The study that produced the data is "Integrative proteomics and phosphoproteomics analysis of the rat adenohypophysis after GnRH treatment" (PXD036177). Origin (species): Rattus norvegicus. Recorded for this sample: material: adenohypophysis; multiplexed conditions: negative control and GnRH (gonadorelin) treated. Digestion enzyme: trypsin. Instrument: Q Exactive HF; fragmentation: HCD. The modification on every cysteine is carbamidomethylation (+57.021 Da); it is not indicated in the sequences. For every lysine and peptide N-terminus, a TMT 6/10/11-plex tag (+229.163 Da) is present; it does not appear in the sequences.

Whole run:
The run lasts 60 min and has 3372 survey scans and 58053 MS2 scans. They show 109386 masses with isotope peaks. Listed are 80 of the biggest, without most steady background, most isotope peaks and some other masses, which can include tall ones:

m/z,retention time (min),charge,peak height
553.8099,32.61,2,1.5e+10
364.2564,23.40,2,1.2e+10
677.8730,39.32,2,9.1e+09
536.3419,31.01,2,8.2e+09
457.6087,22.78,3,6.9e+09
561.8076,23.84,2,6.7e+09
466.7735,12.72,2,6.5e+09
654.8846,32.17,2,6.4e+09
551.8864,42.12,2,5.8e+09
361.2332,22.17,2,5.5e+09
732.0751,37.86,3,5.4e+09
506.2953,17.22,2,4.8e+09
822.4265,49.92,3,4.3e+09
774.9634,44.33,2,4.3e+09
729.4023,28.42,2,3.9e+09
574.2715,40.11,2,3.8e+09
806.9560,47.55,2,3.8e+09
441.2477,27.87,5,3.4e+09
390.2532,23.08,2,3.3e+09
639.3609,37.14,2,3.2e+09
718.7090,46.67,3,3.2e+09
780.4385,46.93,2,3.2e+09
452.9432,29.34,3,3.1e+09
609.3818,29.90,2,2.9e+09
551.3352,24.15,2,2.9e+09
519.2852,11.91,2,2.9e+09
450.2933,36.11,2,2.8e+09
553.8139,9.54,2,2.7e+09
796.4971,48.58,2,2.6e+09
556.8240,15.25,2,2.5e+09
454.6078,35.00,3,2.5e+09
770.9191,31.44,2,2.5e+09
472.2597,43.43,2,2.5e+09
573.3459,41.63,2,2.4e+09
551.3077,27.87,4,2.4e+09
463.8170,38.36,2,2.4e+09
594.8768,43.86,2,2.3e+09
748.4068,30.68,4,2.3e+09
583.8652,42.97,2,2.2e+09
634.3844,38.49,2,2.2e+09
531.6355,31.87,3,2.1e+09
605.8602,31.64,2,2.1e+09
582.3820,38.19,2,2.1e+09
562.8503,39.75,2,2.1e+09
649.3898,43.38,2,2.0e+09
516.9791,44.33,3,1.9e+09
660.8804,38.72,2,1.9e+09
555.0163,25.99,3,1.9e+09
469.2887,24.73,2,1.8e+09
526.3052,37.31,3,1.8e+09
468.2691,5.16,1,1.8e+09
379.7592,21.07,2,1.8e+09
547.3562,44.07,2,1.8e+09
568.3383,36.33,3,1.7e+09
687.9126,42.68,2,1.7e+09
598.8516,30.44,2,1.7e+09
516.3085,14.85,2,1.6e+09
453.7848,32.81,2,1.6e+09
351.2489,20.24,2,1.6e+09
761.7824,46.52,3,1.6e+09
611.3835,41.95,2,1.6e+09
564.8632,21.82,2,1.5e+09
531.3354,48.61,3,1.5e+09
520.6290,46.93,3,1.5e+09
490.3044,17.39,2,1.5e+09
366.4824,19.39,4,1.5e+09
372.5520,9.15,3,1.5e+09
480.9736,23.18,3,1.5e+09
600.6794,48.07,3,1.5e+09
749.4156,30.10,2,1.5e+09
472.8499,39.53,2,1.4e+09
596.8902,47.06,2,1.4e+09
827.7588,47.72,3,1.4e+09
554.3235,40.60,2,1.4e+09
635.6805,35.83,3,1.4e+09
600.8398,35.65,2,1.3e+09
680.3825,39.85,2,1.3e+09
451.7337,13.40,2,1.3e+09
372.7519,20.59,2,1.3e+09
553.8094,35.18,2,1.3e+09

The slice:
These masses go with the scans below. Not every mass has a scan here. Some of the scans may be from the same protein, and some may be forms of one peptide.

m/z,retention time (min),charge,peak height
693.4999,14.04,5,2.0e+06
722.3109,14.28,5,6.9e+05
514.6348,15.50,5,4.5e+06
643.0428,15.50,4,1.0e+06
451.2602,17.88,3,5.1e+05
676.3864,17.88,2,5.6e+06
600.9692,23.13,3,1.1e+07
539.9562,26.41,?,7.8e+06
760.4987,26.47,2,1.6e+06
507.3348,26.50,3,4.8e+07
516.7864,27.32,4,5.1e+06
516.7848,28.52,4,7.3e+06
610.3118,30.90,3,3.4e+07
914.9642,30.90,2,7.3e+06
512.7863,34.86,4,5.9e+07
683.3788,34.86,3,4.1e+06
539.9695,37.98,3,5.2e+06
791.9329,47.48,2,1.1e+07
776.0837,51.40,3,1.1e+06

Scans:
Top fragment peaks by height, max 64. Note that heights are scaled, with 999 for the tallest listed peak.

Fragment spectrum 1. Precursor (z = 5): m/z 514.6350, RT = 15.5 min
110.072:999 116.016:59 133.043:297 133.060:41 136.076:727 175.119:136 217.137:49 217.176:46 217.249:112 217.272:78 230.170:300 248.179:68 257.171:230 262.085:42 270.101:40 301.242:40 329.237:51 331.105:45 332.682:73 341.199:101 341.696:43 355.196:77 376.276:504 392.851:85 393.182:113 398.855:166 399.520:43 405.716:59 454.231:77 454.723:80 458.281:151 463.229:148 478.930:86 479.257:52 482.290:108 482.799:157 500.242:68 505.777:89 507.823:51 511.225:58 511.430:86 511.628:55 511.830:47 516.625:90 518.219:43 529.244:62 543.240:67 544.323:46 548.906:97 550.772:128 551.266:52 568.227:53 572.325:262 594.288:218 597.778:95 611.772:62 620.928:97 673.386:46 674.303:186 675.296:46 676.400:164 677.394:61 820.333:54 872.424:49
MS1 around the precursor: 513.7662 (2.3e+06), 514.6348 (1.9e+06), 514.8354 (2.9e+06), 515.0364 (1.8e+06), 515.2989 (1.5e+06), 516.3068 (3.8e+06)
Peak annotations: y(1)+ +K at 376.276, y(2)++ +H at 257.171, y(3)+ +Y at 676.400, y(5)++ +CY at 500.242, y(6)++ +T at 550.772, y(7)++ +S at 594.288, y(8)++ +C at 674.303, y(10)+++ +CH at 548.906, y(12)+++ +TD at 620.928, b(1)+ +V at 329.237, b(2)+ +E at 458.281, b(3)+ +N at 572.325, b(4)++ +H at 355.196, b(5)++ +T at 405.716, b(6)++ +D at 463.229, b(7)++ +C at 543.240, b(8)++ +H at 611.772, b(6)-H2O++ at 454.231, b(6)-NH3++ at 454.723, a(1)+ at 301.242, a(3)+ at 544.323, precursor-NH3^5 at 511.225, internal TC at 262.085, imm H at 110.072, imm C(cam) at 133.043, imm Y at 136.076, tag ion at 230.170, precursor-NH3^5 M+1 at 511.430, precursor-NH3^5 M+2 at 511.628, precursor-NH3^5 M+3 at 511.830
Peptide call: VENHTDCHCSTCYYHK (prob. 99%)
Source protein: Glycoprotein hormones alpha chain (Cga, P11962)

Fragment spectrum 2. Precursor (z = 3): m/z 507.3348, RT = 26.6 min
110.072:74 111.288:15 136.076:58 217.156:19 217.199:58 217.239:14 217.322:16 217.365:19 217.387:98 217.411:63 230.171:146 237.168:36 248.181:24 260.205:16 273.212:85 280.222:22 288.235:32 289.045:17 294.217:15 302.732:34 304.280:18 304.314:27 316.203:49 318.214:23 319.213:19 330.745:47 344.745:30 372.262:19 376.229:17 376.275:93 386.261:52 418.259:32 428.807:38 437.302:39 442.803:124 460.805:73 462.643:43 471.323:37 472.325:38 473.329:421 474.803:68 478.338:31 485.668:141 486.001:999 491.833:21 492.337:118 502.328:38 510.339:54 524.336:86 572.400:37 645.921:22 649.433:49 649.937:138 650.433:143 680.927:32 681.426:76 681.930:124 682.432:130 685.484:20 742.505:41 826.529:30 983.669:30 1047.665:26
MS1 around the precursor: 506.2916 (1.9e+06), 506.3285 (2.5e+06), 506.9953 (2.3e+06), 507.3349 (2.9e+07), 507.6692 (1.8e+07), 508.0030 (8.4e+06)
Peak annotations: y(1)+ +K at 376.275, y(2)+ +P at 473.329, y(2)++ at 237.168, y(3)+ +V at 572.400, y(4)+ +L at 685.484, b(1)++ +K at 294.217, b(2)++ +T at 344.745, b(3)++ +M[+15.9949] at 418.259, b(4)++ +L at 474.803, b(5)+ +V at 1047.665, b(5)++ at 524.336, b(5)-CH4SO+ at 983.669, precursor-CH4SO+++ at 486.001, tag ion at 230.171
Peptide call: KTM[+15.9949]LVPK (prob. 99%)
Source protein: Glycoprotein hormones alpha chain (Cga, P11962)

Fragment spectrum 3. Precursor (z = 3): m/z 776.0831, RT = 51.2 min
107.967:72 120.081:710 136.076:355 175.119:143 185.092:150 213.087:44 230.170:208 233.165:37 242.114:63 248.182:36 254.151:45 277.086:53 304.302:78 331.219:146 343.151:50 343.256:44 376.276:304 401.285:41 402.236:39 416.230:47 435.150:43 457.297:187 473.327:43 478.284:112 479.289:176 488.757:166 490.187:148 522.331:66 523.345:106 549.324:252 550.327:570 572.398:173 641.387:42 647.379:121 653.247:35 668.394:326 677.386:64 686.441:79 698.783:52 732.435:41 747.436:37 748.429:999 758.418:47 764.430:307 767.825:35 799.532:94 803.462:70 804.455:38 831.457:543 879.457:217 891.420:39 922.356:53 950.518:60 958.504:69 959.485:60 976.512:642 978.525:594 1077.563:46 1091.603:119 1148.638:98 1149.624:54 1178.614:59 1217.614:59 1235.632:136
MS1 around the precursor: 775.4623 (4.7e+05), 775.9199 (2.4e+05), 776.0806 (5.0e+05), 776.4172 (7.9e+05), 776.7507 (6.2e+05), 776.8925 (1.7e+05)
Peak annotations: y(1)+ +R at 175.119, y(3)+ +LI at 401.285, y(5)+ +FE at 677.386, y(6)+ +S at 764.430, y(7)+ +N[+0.9840] at 879.457, y(8)+ +P at 976.512, y(8)++ at 488.757, y(9)+ +T at 1077.563, y(10)+ +T at 1178.614, y(11)+ +G at 1235.632, b(1)+ +L at 343.256, b(2)+ +N at 457.297, b(5)+ +PGG at 668.394, b(6)+ +Y at 831.457, b(7)+ +F at 978.525, b(8)+ +I at 1091.603, b(9)+ +G at 1148.638, y(8)-H2O+ at 958.504, y(8)-NH3+ at 959.485, y(11)-H2O+ at 1217.614, a(6)+ at 803.462, internal PN[+0.9840]-CO at 185.092, internal PN[+0.9840] at 213.087, imm F at 120.081, imm Y at 136.076, tag ion at 230.170
Peptide call: LNPGGYFIGTTPN[+0.9840]SFELIR (prob. 99%)
Source protein: mRNA cap guanine-N(7) methyltransferase (Rnmt, Q5U2U7)

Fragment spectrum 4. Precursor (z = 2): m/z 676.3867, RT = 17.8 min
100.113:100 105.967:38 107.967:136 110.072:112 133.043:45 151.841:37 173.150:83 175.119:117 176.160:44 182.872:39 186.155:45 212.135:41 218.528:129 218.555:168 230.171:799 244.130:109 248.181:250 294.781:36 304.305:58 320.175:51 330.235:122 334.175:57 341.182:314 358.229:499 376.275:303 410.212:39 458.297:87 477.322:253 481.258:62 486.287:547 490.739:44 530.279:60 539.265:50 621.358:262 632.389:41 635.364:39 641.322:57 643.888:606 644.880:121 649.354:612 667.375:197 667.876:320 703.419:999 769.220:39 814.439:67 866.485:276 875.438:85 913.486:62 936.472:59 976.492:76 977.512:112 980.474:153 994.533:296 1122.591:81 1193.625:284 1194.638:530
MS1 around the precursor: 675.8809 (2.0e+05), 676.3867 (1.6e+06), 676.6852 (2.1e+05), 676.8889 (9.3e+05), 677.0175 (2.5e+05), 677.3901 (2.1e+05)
Peak annotations: y(1)+ +K at 376.275, y(2)+ +T at 477.322, y(4)+ +PE at 703.419, y(5)+ +Y at 866.485, y(6)+ +Q at 994.533, b(1)+ +Q at 358.229, b(2)+ +Q at 486.287, b(3)+ +Y at 649.354, b(5)+ +PE at 875.438, b(6)+ +T at 976.492, y(6)-NH3+ at 977.512, a(1)+ at 330.235, a(2)+ at 458.297, a(3)+ at 621.358, precursor-H2O++ at 667.375, precursor-NH3++ at 667.876, tag ion at 230.171
Peptide call: QQYPETK (prob. 99%)
Source protein: Signal transducing adapter molecule 2 (Stam2, Q5XHY7)

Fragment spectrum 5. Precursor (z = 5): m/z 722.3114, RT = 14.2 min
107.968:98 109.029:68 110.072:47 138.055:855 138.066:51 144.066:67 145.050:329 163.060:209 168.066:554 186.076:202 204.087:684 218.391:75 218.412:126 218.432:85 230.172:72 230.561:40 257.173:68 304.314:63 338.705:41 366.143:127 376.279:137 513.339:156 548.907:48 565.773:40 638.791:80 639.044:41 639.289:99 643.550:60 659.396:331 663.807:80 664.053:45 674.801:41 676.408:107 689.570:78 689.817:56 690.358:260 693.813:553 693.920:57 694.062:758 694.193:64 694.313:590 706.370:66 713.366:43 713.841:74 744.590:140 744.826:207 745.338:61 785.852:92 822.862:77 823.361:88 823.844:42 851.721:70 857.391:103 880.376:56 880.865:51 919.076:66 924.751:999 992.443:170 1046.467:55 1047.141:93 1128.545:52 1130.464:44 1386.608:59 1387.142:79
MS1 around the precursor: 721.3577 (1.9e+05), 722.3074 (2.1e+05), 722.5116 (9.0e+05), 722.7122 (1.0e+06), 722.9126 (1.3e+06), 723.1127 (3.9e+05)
Peak annotations: y(1)+ +K at 376.279, y(2)+ +H at 513.339, y(2)++ at 257.173, y(3)+ +Y at 676.408, y(3)++ at 338.705, y(10)++ at 822.862, y(10)+++ at 548.907, y(11)++ +D at 880.376, oxonium HexNAc fragment at 138.055, oxonium HexNAc fragment at 144.066, oxonium HexNAc-2H2O at 168.066, oxonium HexNAc-H2O at 186.076, oxonium HexNAc at 204.087, oxonium HexHexNAc at 366.143, Y1++++ at 693.813, Y2++++ at 744.590, Y1+++ at 924.751, Y2+++ at 992.443, Y3+++ at 1046.467, imm H at 110.072, tag ion at 230.172, Y1++++ M+1 at 694.062, Y1++++ M+2 at 694.313, y(10)++ M+1 at 823.361
Peptide call: VEN[+1038.3751]HTDCHCSTCYYHK (prob. 90%)
Source protein: Glycoprotein hormones alpha chain (Cga, P11962)

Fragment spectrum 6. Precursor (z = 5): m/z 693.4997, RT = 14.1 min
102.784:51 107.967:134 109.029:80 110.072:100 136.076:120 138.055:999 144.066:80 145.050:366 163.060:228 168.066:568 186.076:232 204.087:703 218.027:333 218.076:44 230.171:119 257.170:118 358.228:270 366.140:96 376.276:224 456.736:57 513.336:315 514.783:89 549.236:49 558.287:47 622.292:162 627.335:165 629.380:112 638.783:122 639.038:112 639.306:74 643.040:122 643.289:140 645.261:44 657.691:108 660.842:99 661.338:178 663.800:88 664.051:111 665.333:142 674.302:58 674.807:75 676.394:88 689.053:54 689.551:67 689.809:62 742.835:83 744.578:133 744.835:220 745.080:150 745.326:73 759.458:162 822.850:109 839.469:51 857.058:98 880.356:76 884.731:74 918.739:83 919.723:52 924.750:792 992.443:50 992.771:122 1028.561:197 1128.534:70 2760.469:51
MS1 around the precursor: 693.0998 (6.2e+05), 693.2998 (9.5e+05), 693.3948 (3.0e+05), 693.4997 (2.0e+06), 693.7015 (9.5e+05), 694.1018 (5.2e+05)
Peak annotations: y(1)+ +K at 376.276, y(2)+ +H at 513.336, y(2)++ at 257.170, y(3)+ +Y at 676.394, y(4)+ +Y at 839.469, y(8)++ at 674.302, y(9)++ +H at 742.835, y(10)++ +C at 822.850, y(11)++ +D at 880.356, oxonium HexNAc fragment at 138.055, oxonium HexNAc fragment at 144.066, oxonium HexNAc-2H2O at 168.066, oxonium HexNAc-H2O at 186.076, oxonium HexNAc at 204.087, oxonium HexHexNAc at 366.140, Y0++++ at 643.040, Y2++++ at 744.578, Y0+++ at 857.058, Y1+++ at 924.750, Y2+++ at 992.443, imm H at 110.072, imm Y at 136.076, tag ion at 230.171, Y0++++ M+1 at 643.289, y(8)++ M+1 at 674.807, Y2++++ M+1 at 744.835, Y2++++ M+2 at 745.080, Y2++++ M+3 at 745.326, Y2+++ M+1 at 992.771
Peptide call: VEN[+892.3172]HTDCHCSTCYYHK as its M+2 isotope (prob. 90%)
Source protein: Glycoprotein hormones alpha chain (Cga, P11962)

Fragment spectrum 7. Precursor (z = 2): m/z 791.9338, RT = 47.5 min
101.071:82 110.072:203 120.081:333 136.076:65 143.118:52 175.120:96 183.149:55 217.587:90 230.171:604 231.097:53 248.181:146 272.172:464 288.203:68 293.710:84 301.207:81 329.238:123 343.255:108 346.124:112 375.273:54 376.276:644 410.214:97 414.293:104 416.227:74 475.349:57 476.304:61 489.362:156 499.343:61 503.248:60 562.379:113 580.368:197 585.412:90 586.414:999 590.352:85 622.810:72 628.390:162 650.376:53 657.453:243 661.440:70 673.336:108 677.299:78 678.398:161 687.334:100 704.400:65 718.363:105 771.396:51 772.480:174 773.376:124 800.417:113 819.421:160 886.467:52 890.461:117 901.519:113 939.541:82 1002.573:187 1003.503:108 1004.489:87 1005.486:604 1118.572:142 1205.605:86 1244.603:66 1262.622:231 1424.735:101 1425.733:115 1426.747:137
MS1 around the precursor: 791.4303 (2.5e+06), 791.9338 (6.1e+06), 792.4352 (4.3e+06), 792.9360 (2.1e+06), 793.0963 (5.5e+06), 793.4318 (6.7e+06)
Peak annotations: y(1)+ +K at 376.276, y(3)+ +GF at 580.368, b(1)+ +L at 343.255, b(4)+ +MED at 718.363, b(7)+ +VAD at 1003.503, imm F at 120.081, tag ion at 230.171
Peptide call: LMEDVADGFK (prob. 90%)
Source protein: DNA mismatch repair protein (Msh6, D4A0U9)

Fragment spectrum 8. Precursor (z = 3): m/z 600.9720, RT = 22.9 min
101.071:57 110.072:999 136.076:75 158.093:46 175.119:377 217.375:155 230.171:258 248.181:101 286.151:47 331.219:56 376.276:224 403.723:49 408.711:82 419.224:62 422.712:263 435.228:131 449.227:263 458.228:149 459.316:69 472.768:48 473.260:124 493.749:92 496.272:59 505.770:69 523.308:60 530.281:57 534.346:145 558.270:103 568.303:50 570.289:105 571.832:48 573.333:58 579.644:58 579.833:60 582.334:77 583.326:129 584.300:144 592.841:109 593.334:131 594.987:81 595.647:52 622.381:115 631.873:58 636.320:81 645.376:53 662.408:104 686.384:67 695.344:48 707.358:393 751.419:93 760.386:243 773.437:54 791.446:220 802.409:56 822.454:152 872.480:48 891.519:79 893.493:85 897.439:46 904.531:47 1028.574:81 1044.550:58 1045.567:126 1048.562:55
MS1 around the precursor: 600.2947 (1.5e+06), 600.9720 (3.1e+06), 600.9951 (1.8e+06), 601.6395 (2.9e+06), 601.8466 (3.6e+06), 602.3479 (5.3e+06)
Peak annotations: y(1)+ +K at 376.276, y(2)+ +M[+15.9949] at 523.308, b(3)+ +AGD at 473.260, b(4)+ +Y at 636.320, b(5)+ +A at 707.358, b(6)++ +H at 422.712, b(7)++ +A at 458.228, b(8)++ +A at 493.749, b(9)++ +E at 558.270, y(2)-CH4SO+ at 459.316, y(3)-CH4SO+ at 622.381, y(4)-CH4SO+ at 751.419, y(5)-CH4SO+ at 822.454, y(6)-CH4SO+ at 893.493, b(7)-H2O+ at 897.439, b(7)-H2O++ at 449.227, precursor-CH4SO+++ at 579.644, imm H at 110.072, imm Y at 136.076, tag ion at 230.171
Peptide call: AGDYAHAAEYM[+15.9949]K (prob. 99%)
Source protein: mRNA cap guanine-N(7) methyltransferase (Rnmt, Q5U2U7)
Probable second peptide in the scan: EALGCHIEQGTK, charge 3, m/z 600.99; its peaks: y(3)+ at 534.346, y(4)+ at 662.408, b(5)+ at 760.386, y(5)+ at 791.446, y(6)+ at 904.531

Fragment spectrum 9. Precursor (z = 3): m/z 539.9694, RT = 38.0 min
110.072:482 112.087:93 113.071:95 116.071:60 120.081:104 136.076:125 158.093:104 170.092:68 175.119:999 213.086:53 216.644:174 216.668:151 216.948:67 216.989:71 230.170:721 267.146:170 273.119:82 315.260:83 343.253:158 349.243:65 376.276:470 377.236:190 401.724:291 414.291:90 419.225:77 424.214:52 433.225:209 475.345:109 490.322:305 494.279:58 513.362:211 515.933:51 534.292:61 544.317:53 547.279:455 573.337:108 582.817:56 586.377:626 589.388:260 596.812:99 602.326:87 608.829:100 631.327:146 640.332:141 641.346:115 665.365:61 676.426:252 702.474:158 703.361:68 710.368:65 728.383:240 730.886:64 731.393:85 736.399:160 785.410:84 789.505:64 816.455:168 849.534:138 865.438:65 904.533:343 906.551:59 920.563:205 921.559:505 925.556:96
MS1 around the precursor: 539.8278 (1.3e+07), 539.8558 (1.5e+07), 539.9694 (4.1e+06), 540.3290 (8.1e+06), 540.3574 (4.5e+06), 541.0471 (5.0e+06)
Peak annotations: y(1)+ +R at 175.119, y(5)+ at 602.326, y(7)+ +LT at 816.455, b(5)++ at 401.724, b(8)++ +LTA at 544.317, b(9)++ +E at 608.829, b(10)++ +L at 665.365, y(1)-NH3+ at 158.093, b(3)-NH3+ at 573.337, b(5)-NH3+ at 785.410, precursor-NH3+++ at 534.292, imm R-NH3 at 112.087, imm F at 120.081, tag ion at 230.170
Peptide call: GRFPDLTAELNR (prob. 90%)
Source protein: DNA mismatch repair protein (Msh6, D4A0U9)

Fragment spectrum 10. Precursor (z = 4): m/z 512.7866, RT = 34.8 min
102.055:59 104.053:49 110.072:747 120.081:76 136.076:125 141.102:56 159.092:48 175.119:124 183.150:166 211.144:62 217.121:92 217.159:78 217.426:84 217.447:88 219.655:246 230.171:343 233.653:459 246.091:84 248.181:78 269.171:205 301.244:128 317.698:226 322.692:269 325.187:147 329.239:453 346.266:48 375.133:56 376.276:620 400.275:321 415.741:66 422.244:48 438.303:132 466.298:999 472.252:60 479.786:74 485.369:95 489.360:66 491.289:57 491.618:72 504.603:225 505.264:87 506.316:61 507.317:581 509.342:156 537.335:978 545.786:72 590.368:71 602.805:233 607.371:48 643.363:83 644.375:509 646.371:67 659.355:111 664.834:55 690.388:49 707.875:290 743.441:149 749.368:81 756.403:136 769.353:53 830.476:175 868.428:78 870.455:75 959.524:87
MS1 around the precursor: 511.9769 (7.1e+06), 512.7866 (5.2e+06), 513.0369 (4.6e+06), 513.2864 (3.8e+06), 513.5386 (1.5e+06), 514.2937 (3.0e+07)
Peak annotations: y(1)+ +K at 376.276, y(2)+ +M at 507.317, y(3)+ +H at 644.375, y(3)++ at 322.692, y(4)+ +V at 743.441, y(5)+ +S at 830.476, y(5)++ at 415.741, y(6)+ +E at 959.524, y(7)++ +M at 545.786, y(8)++ +N at 602.805, y(10)++ +PI at 707.875, y(10)+++ at 472.252, y(11)++ +P at 756.403, y(11)+++ at 504.603, b(1)+ +V at 329.239, b(2)+ +H at 466.298, b(2)++ at 233.653, b(3)+ +A at 537.335, b(3)++ at 269.171, b(4)++ +P at 317.698, b(7)++ +PIN at 479.786, a(1)+ at 301.244, a(2)+ at 438.303, a(3)+ at 509.342, internal PI-CO at 183.150, internal PI at 211.144, internal NM at 246.091, internal PIN at 325.187, internal NME at 375.133, imm E at 102.055, imm M at 104.053, imm H at 110.072, tag ion at 230.171
Peptide call: VHAPPINMESVHMK (prob. 99%)
Source protein: Coatomer subunit delta (Arcn1, Q66H80)

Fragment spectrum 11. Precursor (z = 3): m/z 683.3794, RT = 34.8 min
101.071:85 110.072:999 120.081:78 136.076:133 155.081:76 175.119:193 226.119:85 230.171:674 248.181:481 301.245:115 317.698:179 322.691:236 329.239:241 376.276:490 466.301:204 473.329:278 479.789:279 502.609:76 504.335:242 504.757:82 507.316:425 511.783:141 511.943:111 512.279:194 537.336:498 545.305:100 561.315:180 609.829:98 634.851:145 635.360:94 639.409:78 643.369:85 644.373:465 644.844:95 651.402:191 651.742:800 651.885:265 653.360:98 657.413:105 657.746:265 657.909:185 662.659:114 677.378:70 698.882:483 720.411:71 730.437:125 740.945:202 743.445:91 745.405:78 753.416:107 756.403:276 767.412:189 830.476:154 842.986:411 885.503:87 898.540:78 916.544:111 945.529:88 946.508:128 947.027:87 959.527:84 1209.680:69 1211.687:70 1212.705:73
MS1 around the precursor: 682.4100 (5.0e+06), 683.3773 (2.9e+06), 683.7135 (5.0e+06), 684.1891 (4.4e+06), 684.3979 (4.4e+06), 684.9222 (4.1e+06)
Same neutral mass as scan 10, at another charge and at about the same time. Recurring here: scan 10's y(1)+, y(2)+, y(3)+, y(3)++, y(4)+, y(5)+, y(6)+ and y(11)++.
Peak annotations: y(1)+ +K at 376.276, y(2)+ +M at 507.316, y(3)+ +H at 644.373, y(3)++ at 322.691, y(4)+ +V at 743.445, y(5)+ +S at 830.476, y(6)+ +E at 959.527, y(11)++ at 756.403, b(1)+ +V at 329.239, b(2)+ +H at 466.301, b(3)+ +A at 537.336, b(4)++ +P at 317.698, b(7)++ +PIN at 479.789, b(8)++ +M at 545.305, b(9)++ +E at 609.829, a(1)+ at 301.245, precursor-H2O+++ at 677.378, imm H at 110.072, tag ion at 230.171
Peptide call: VHAPPINMESVHMK (prob. 99%)
Source protein: Coatomer subunit delta (Arcn1, Q66H80)

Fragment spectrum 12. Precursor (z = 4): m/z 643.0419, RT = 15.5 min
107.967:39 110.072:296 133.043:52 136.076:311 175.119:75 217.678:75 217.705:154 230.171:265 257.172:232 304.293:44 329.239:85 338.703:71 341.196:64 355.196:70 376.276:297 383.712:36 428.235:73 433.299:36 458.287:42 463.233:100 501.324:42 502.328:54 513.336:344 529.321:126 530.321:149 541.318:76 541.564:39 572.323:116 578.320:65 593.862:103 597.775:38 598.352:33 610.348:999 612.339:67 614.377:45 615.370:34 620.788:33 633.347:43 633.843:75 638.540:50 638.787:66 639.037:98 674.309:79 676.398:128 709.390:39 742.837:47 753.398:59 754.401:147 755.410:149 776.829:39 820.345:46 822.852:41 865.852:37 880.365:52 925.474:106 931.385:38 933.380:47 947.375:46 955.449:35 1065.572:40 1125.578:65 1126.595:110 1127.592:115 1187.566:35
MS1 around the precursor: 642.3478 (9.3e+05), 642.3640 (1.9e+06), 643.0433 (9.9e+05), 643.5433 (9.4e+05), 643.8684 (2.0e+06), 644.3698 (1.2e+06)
The same neutral mass as scan 1, in a different charge state and at about the same time. Recurring here: scan 1's b(2)+, b(3)+, b(4)++, b(6)++, y(1)+, y(2)++, y(3)+ and y(8)++.
Peak annotations: y(1)+ +K at 376.276, y(2)+ +H at 513.336, y(2)++ at 257.172, y(3)+ +Y at 676.398, y(3)++ at 338.703, y(7)+ at 1187.566, y(8)++ +C at 674.309, y(9)++ +H at 742.837, y(10)++ +C at 822.852, y(11)++ +D at 880.365, b(1)+ +V at 329.239, b(2)+ +E at 458.287, b(3)+ +N at 572.323, b(4)+ +H at 709.390, b(4)++ at 355.196, b(6)++ +TD at 463.233, b(12)++ at 865.852, b(13)++ +Y at 947.375, b(11)-H2O++ at 776.829, precursor-H2O++++ at 638.540, precursor-NH3++++ at 638.787, imm H at 110.072, imm C(cam) at 133.043, imm Y at 136.076, tag ion at 230.171, precursor-NH3++++ M+1 at 639.037
Peptide call: VENHTDCHCSTCYYHK (prob. 99%)
Source protein: Glycoprotein hormones alpha chain (Cga, P11962)

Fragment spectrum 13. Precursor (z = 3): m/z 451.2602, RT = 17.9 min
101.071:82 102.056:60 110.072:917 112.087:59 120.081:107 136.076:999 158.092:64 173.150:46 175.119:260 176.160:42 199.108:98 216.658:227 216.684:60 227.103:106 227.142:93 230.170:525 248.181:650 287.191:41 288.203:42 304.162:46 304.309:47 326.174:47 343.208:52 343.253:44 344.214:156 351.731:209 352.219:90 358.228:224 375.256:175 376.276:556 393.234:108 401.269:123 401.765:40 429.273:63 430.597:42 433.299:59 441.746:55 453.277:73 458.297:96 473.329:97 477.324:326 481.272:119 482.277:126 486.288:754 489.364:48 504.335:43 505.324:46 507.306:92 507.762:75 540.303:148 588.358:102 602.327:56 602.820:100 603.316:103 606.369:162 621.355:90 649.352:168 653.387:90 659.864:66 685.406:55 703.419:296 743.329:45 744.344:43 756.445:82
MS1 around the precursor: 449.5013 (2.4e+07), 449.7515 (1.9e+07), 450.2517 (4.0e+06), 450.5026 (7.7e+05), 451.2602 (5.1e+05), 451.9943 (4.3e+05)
The same neutral mass as scan 4, in a different charge state and at about the same time. Recurring here: that scan's b(1)+, b(2)+, b(3)+, y(1)+, y(2)+ and y(4)+.
Peak annotations: y(1)+ +K at 376.276, y(2)+ +T at 477.324, y(3)+ +E at 606.369, y(4)+ +P at 703.419, b(1)+ +Q at 358.228, b(2)+ +Q at 486.288, b(3)+ +Y at 649.352, y(3)-H2O+ at 588.358, y(4)-H2O+ at 685.406, y(4)-H2O++ at 343.208, a(2)+ at 458.297, a(3)+ at 621.355, imm Q at 101.071, imm E at 102.056, imm Y at 136.076, tag ion at 230.170
Peptide call: QQYPETK (prob. 99%)
Source protein: Signal transducing adapter molecule 2 (Stam2, Q5XHY7)

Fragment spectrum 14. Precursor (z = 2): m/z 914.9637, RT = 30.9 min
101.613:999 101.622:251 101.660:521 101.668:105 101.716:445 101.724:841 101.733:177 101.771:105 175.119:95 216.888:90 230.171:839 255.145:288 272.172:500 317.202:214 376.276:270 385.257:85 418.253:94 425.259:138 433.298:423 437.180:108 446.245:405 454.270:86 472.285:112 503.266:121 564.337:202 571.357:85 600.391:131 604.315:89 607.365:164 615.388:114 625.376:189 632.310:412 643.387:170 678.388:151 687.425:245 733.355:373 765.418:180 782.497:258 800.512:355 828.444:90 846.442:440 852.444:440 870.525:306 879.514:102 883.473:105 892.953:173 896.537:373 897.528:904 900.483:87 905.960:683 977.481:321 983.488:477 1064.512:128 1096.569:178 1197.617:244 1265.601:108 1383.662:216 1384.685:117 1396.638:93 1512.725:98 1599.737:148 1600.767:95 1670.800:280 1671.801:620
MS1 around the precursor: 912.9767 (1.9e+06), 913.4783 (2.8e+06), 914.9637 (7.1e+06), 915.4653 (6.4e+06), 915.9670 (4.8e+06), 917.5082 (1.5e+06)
Peak annotations: y(1)+ +K at 376.276, y(2)+ +G at 433.298, y(3)+ +M at 564.337, y(4)+ +N at 678.388, y(5)+ +S at 765.418, y(6)+ +S at 852.444, y(7)+ +M at 983.488, y(8)+ +I at 1096.569, y(9)+ +T at 1197.617, y(12)+ +EGE at 1512.725, b(1)+ +S at 317.202, b(2)+ +E at 446.245, b(3)+ +G at 503.266, b(4)+ +E at 632.310, b(5)+ +T at 733.355, b(6)+ +I at 846.442, b(7)+ +M at 977.481, b(8)+ +S at 1064.512, b(11)+ +SNM at 1396.638, a(2)+ at 418.253, a(4)+ at 604.315, precursor-H2O++ at 905.960, tag ion at 230.171
Peptide call: SEGETIMSSNMGK (prob. 99%)
Source protein: Coatomer subunit delta (Arcn1, Q66H80)

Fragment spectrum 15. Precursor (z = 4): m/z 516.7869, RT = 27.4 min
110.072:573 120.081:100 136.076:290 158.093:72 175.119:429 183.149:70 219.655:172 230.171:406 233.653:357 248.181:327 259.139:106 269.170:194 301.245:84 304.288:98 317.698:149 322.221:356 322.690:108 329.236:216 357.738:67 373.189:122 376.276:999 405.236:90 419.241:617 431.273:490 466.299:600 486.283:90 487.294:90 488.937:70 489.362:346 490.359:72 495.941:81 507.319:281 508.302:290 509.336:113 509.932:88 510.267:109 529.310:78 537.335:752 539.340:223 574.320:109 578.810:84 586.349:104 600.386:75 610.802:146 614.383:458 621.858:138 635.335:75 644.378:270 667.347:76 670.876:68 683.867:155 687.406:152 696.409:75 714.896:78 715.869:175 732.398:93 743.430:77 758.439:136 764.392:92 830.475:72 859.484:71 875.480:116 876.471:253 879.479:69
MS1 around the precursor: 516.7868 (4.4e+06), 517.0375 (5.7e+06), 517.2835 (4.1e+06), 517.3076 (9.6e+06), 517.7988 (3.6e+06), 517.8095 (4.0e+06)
Compared with scan 10, the neutral mass is about 16.00 Da heavier. Recurring here: scan 10's b(3)++, b(4)++, y(1)+, y(2)+, y(3)+, y(3)++, y(4)+ and y(5)+. Shifted by that mass, divided by the ion's charge: that scan's y(8)++ to 610.802, y(10)++ to 715.869, y(11)++ to 764.392, y(11)+++ to 509.932.
Peak annotations: y(1)+ +K at 376.276, y(2)+ +M at 507.319, y(3)+ +H at 644.378, y(3)++ at 322.690, y(4)+ +V at 743.430, y(5)+ +S at 830.475, y(8)++ +NM[+15.9949]E at 610.802, y(9)++ +I at 667.347, y(10)++ +P at 715.869, y(11)++ +P at 764.392, y(11)+++ at 509.932, b(1)+ +V at 329.236, b(2)+ +H at 466.299, b(2)++ at 233.653, b(3)+ +A at 537.335, b(3)++ at 269.170, b(4)++ +P at 317.698, y(10)-CH4SO++ at 683.867, y(11)-CH4SO++ at 732.398, a(1)+ at 301.245, a(3)+ at 509.336, imm H at 110.072, tag ion at 230.171, y(11)+++ M+1 at 510.267
Peptide call: VHAPPINM[+15.9949]ESVHMK (prob. 99%)
Source protein: Coatomer subunit delta (Arcn1, Q66H80)

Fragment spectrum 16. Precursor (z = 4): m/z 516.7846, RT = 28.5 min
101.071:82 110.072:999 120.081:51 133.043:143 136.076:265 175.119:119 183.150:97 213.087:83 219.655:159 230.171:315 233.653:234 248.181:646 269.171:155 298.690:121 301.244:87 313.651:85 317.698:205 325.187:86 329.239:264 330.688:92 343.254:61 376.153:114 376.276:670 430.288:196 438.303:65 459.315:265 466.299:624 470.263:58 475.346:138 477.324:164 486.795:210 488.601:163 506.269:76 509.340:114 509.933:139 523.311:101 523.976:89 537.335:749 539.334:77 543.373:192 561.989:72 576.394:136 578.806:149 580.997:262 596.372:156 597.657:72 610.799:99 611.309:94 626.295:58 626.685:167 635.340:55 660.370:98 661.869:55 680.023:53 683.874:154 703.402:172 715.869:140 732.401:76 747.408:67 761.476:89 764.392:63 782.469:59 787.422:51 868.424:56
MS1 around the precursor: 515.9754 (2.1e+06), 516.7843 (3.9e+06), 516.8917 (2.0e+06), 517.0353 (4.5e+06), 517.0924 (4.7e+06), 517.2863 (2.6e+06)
Same precursor as scan 15. A modification may sit on another residue here, which would move the fragments between the two sites. The peaks in common include scan 15's b(3)+, b(3)++, b(4)++, y(1)+, y(8)++, y(10)++, y(11)++ and y(11)+++.
Peak annotations: y(1)+ +K at 376.276, y(2)+ +M[+15.9949] at 523.311, y(3)+ +H at 660.370, y(3)++ at 330.688, y(8)++ at 610.799, y(10)++ +PI at 715.869, y(11)++ +P at 764.392, y(11)+++ at 509.933, b(1)+ +V at 329.239, b(2)+ +H at 466.299, b(2)++ at 233.653, b(3)+ +A at 537.335, b(3)++ at 269.171, b(4)++ +P at 317.698, y(2)-CH4SO+ at 459.315, y(3)-CH4SO+ at 596.372, y(3)-CH4SO++ at 298.690, y(5)-CH4SO+ at 782.469, y(8)-CH4SO++ at 578.806, y(10)-CH4SO++ at 683.874, y(11)-CH4SO++ at 732.401, a(1)+ at 301.244, a(2)+ at 438.303, a(3)+ at 509.340, internal PIN at 325.187, imm H at 110.072, tag ion at 230.171
Peptide call: VHAPPINMESVHM[+15.9949]K (prob. 99%)
Source protein: Coatomer subunit delta (Arcn1, Q66H80)

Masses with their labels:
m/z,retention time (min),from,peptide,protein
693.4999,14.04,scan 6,VEN[+892.3172]HTDCHCSTCYYHK as its M+2 isotope,Cga
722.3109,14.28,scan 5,VEN[+1038.3751]HTDCHCSTCYYHK,Cga
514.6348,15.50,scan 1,VENHTDCHCSTCYYHK,Cga
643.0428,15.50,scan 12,VENHTDCHCSTCYYHK,Cga
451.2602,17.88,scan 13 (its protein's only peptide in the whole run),QQYPETK,Stam2 (rests on one peptide)
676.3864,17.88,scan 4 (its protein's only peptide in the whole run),QQYPETK,Stam2 (rests on one peptide)
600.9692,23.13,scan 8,AGDYAHAAEYM[+15.9949]K,Rnmt
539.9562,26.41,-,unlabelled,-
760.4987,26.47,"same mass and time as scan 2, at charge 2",KTM[+15.9949]LVPK,Cga
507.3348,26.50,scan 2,KTM[+15.9949]LVPK,Cga
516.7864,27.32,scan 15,VHAPPINM[+15.9949]ESVHMK,Arcn1
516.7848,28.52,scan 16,VHAPPINMESVHM[+15.9949]K,Arcn1
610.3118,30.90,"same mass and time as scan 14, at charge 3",SEGETIMSSNMGK,Arcn1
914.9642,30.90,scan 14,SEGETIMSSNMGK,Arcn1
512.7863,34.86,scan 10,VHAPPINMESVHMK,Arcn1
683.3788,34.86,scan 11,VHAPPINMESVHMK,Arcn1
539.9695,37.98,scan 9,GRFPDLTAELNR,Msh6
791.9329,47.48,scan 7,LMEDVADGFK,Msh6
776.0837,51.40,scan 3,LNPGGYFIGTTPN[+0.9840]SFELIR,Rnmt

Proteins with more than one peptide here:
- Scans 1, 2, 5, 6 and 12: 2 peptides of Glycoprotein hormones alpha chain (Cga, P11962). These scans cover residues 73-79 and 104-119 of its 120 residues.
- Scans 3 and 8: 2 peptides of mRNA cap guanine-N(7) methyltransferase (Rnmt, Q5U2U7). These scans cover residues 293-311 and 419-430 of its 461 residues.
- Scans 7 and 9: 2 peptides of DNA mismatch repair protein (Msh6, D4A0U9). These scans cover residues 954-963 and 980-991 of its 1441 residues.
- Scans 10, 11, 14, 15 and 16: 2 peptides of Coatomer subunit delta (Arcn1, Q66H80). These scans cover residues 244-256 and 264-277 of its 511 residues.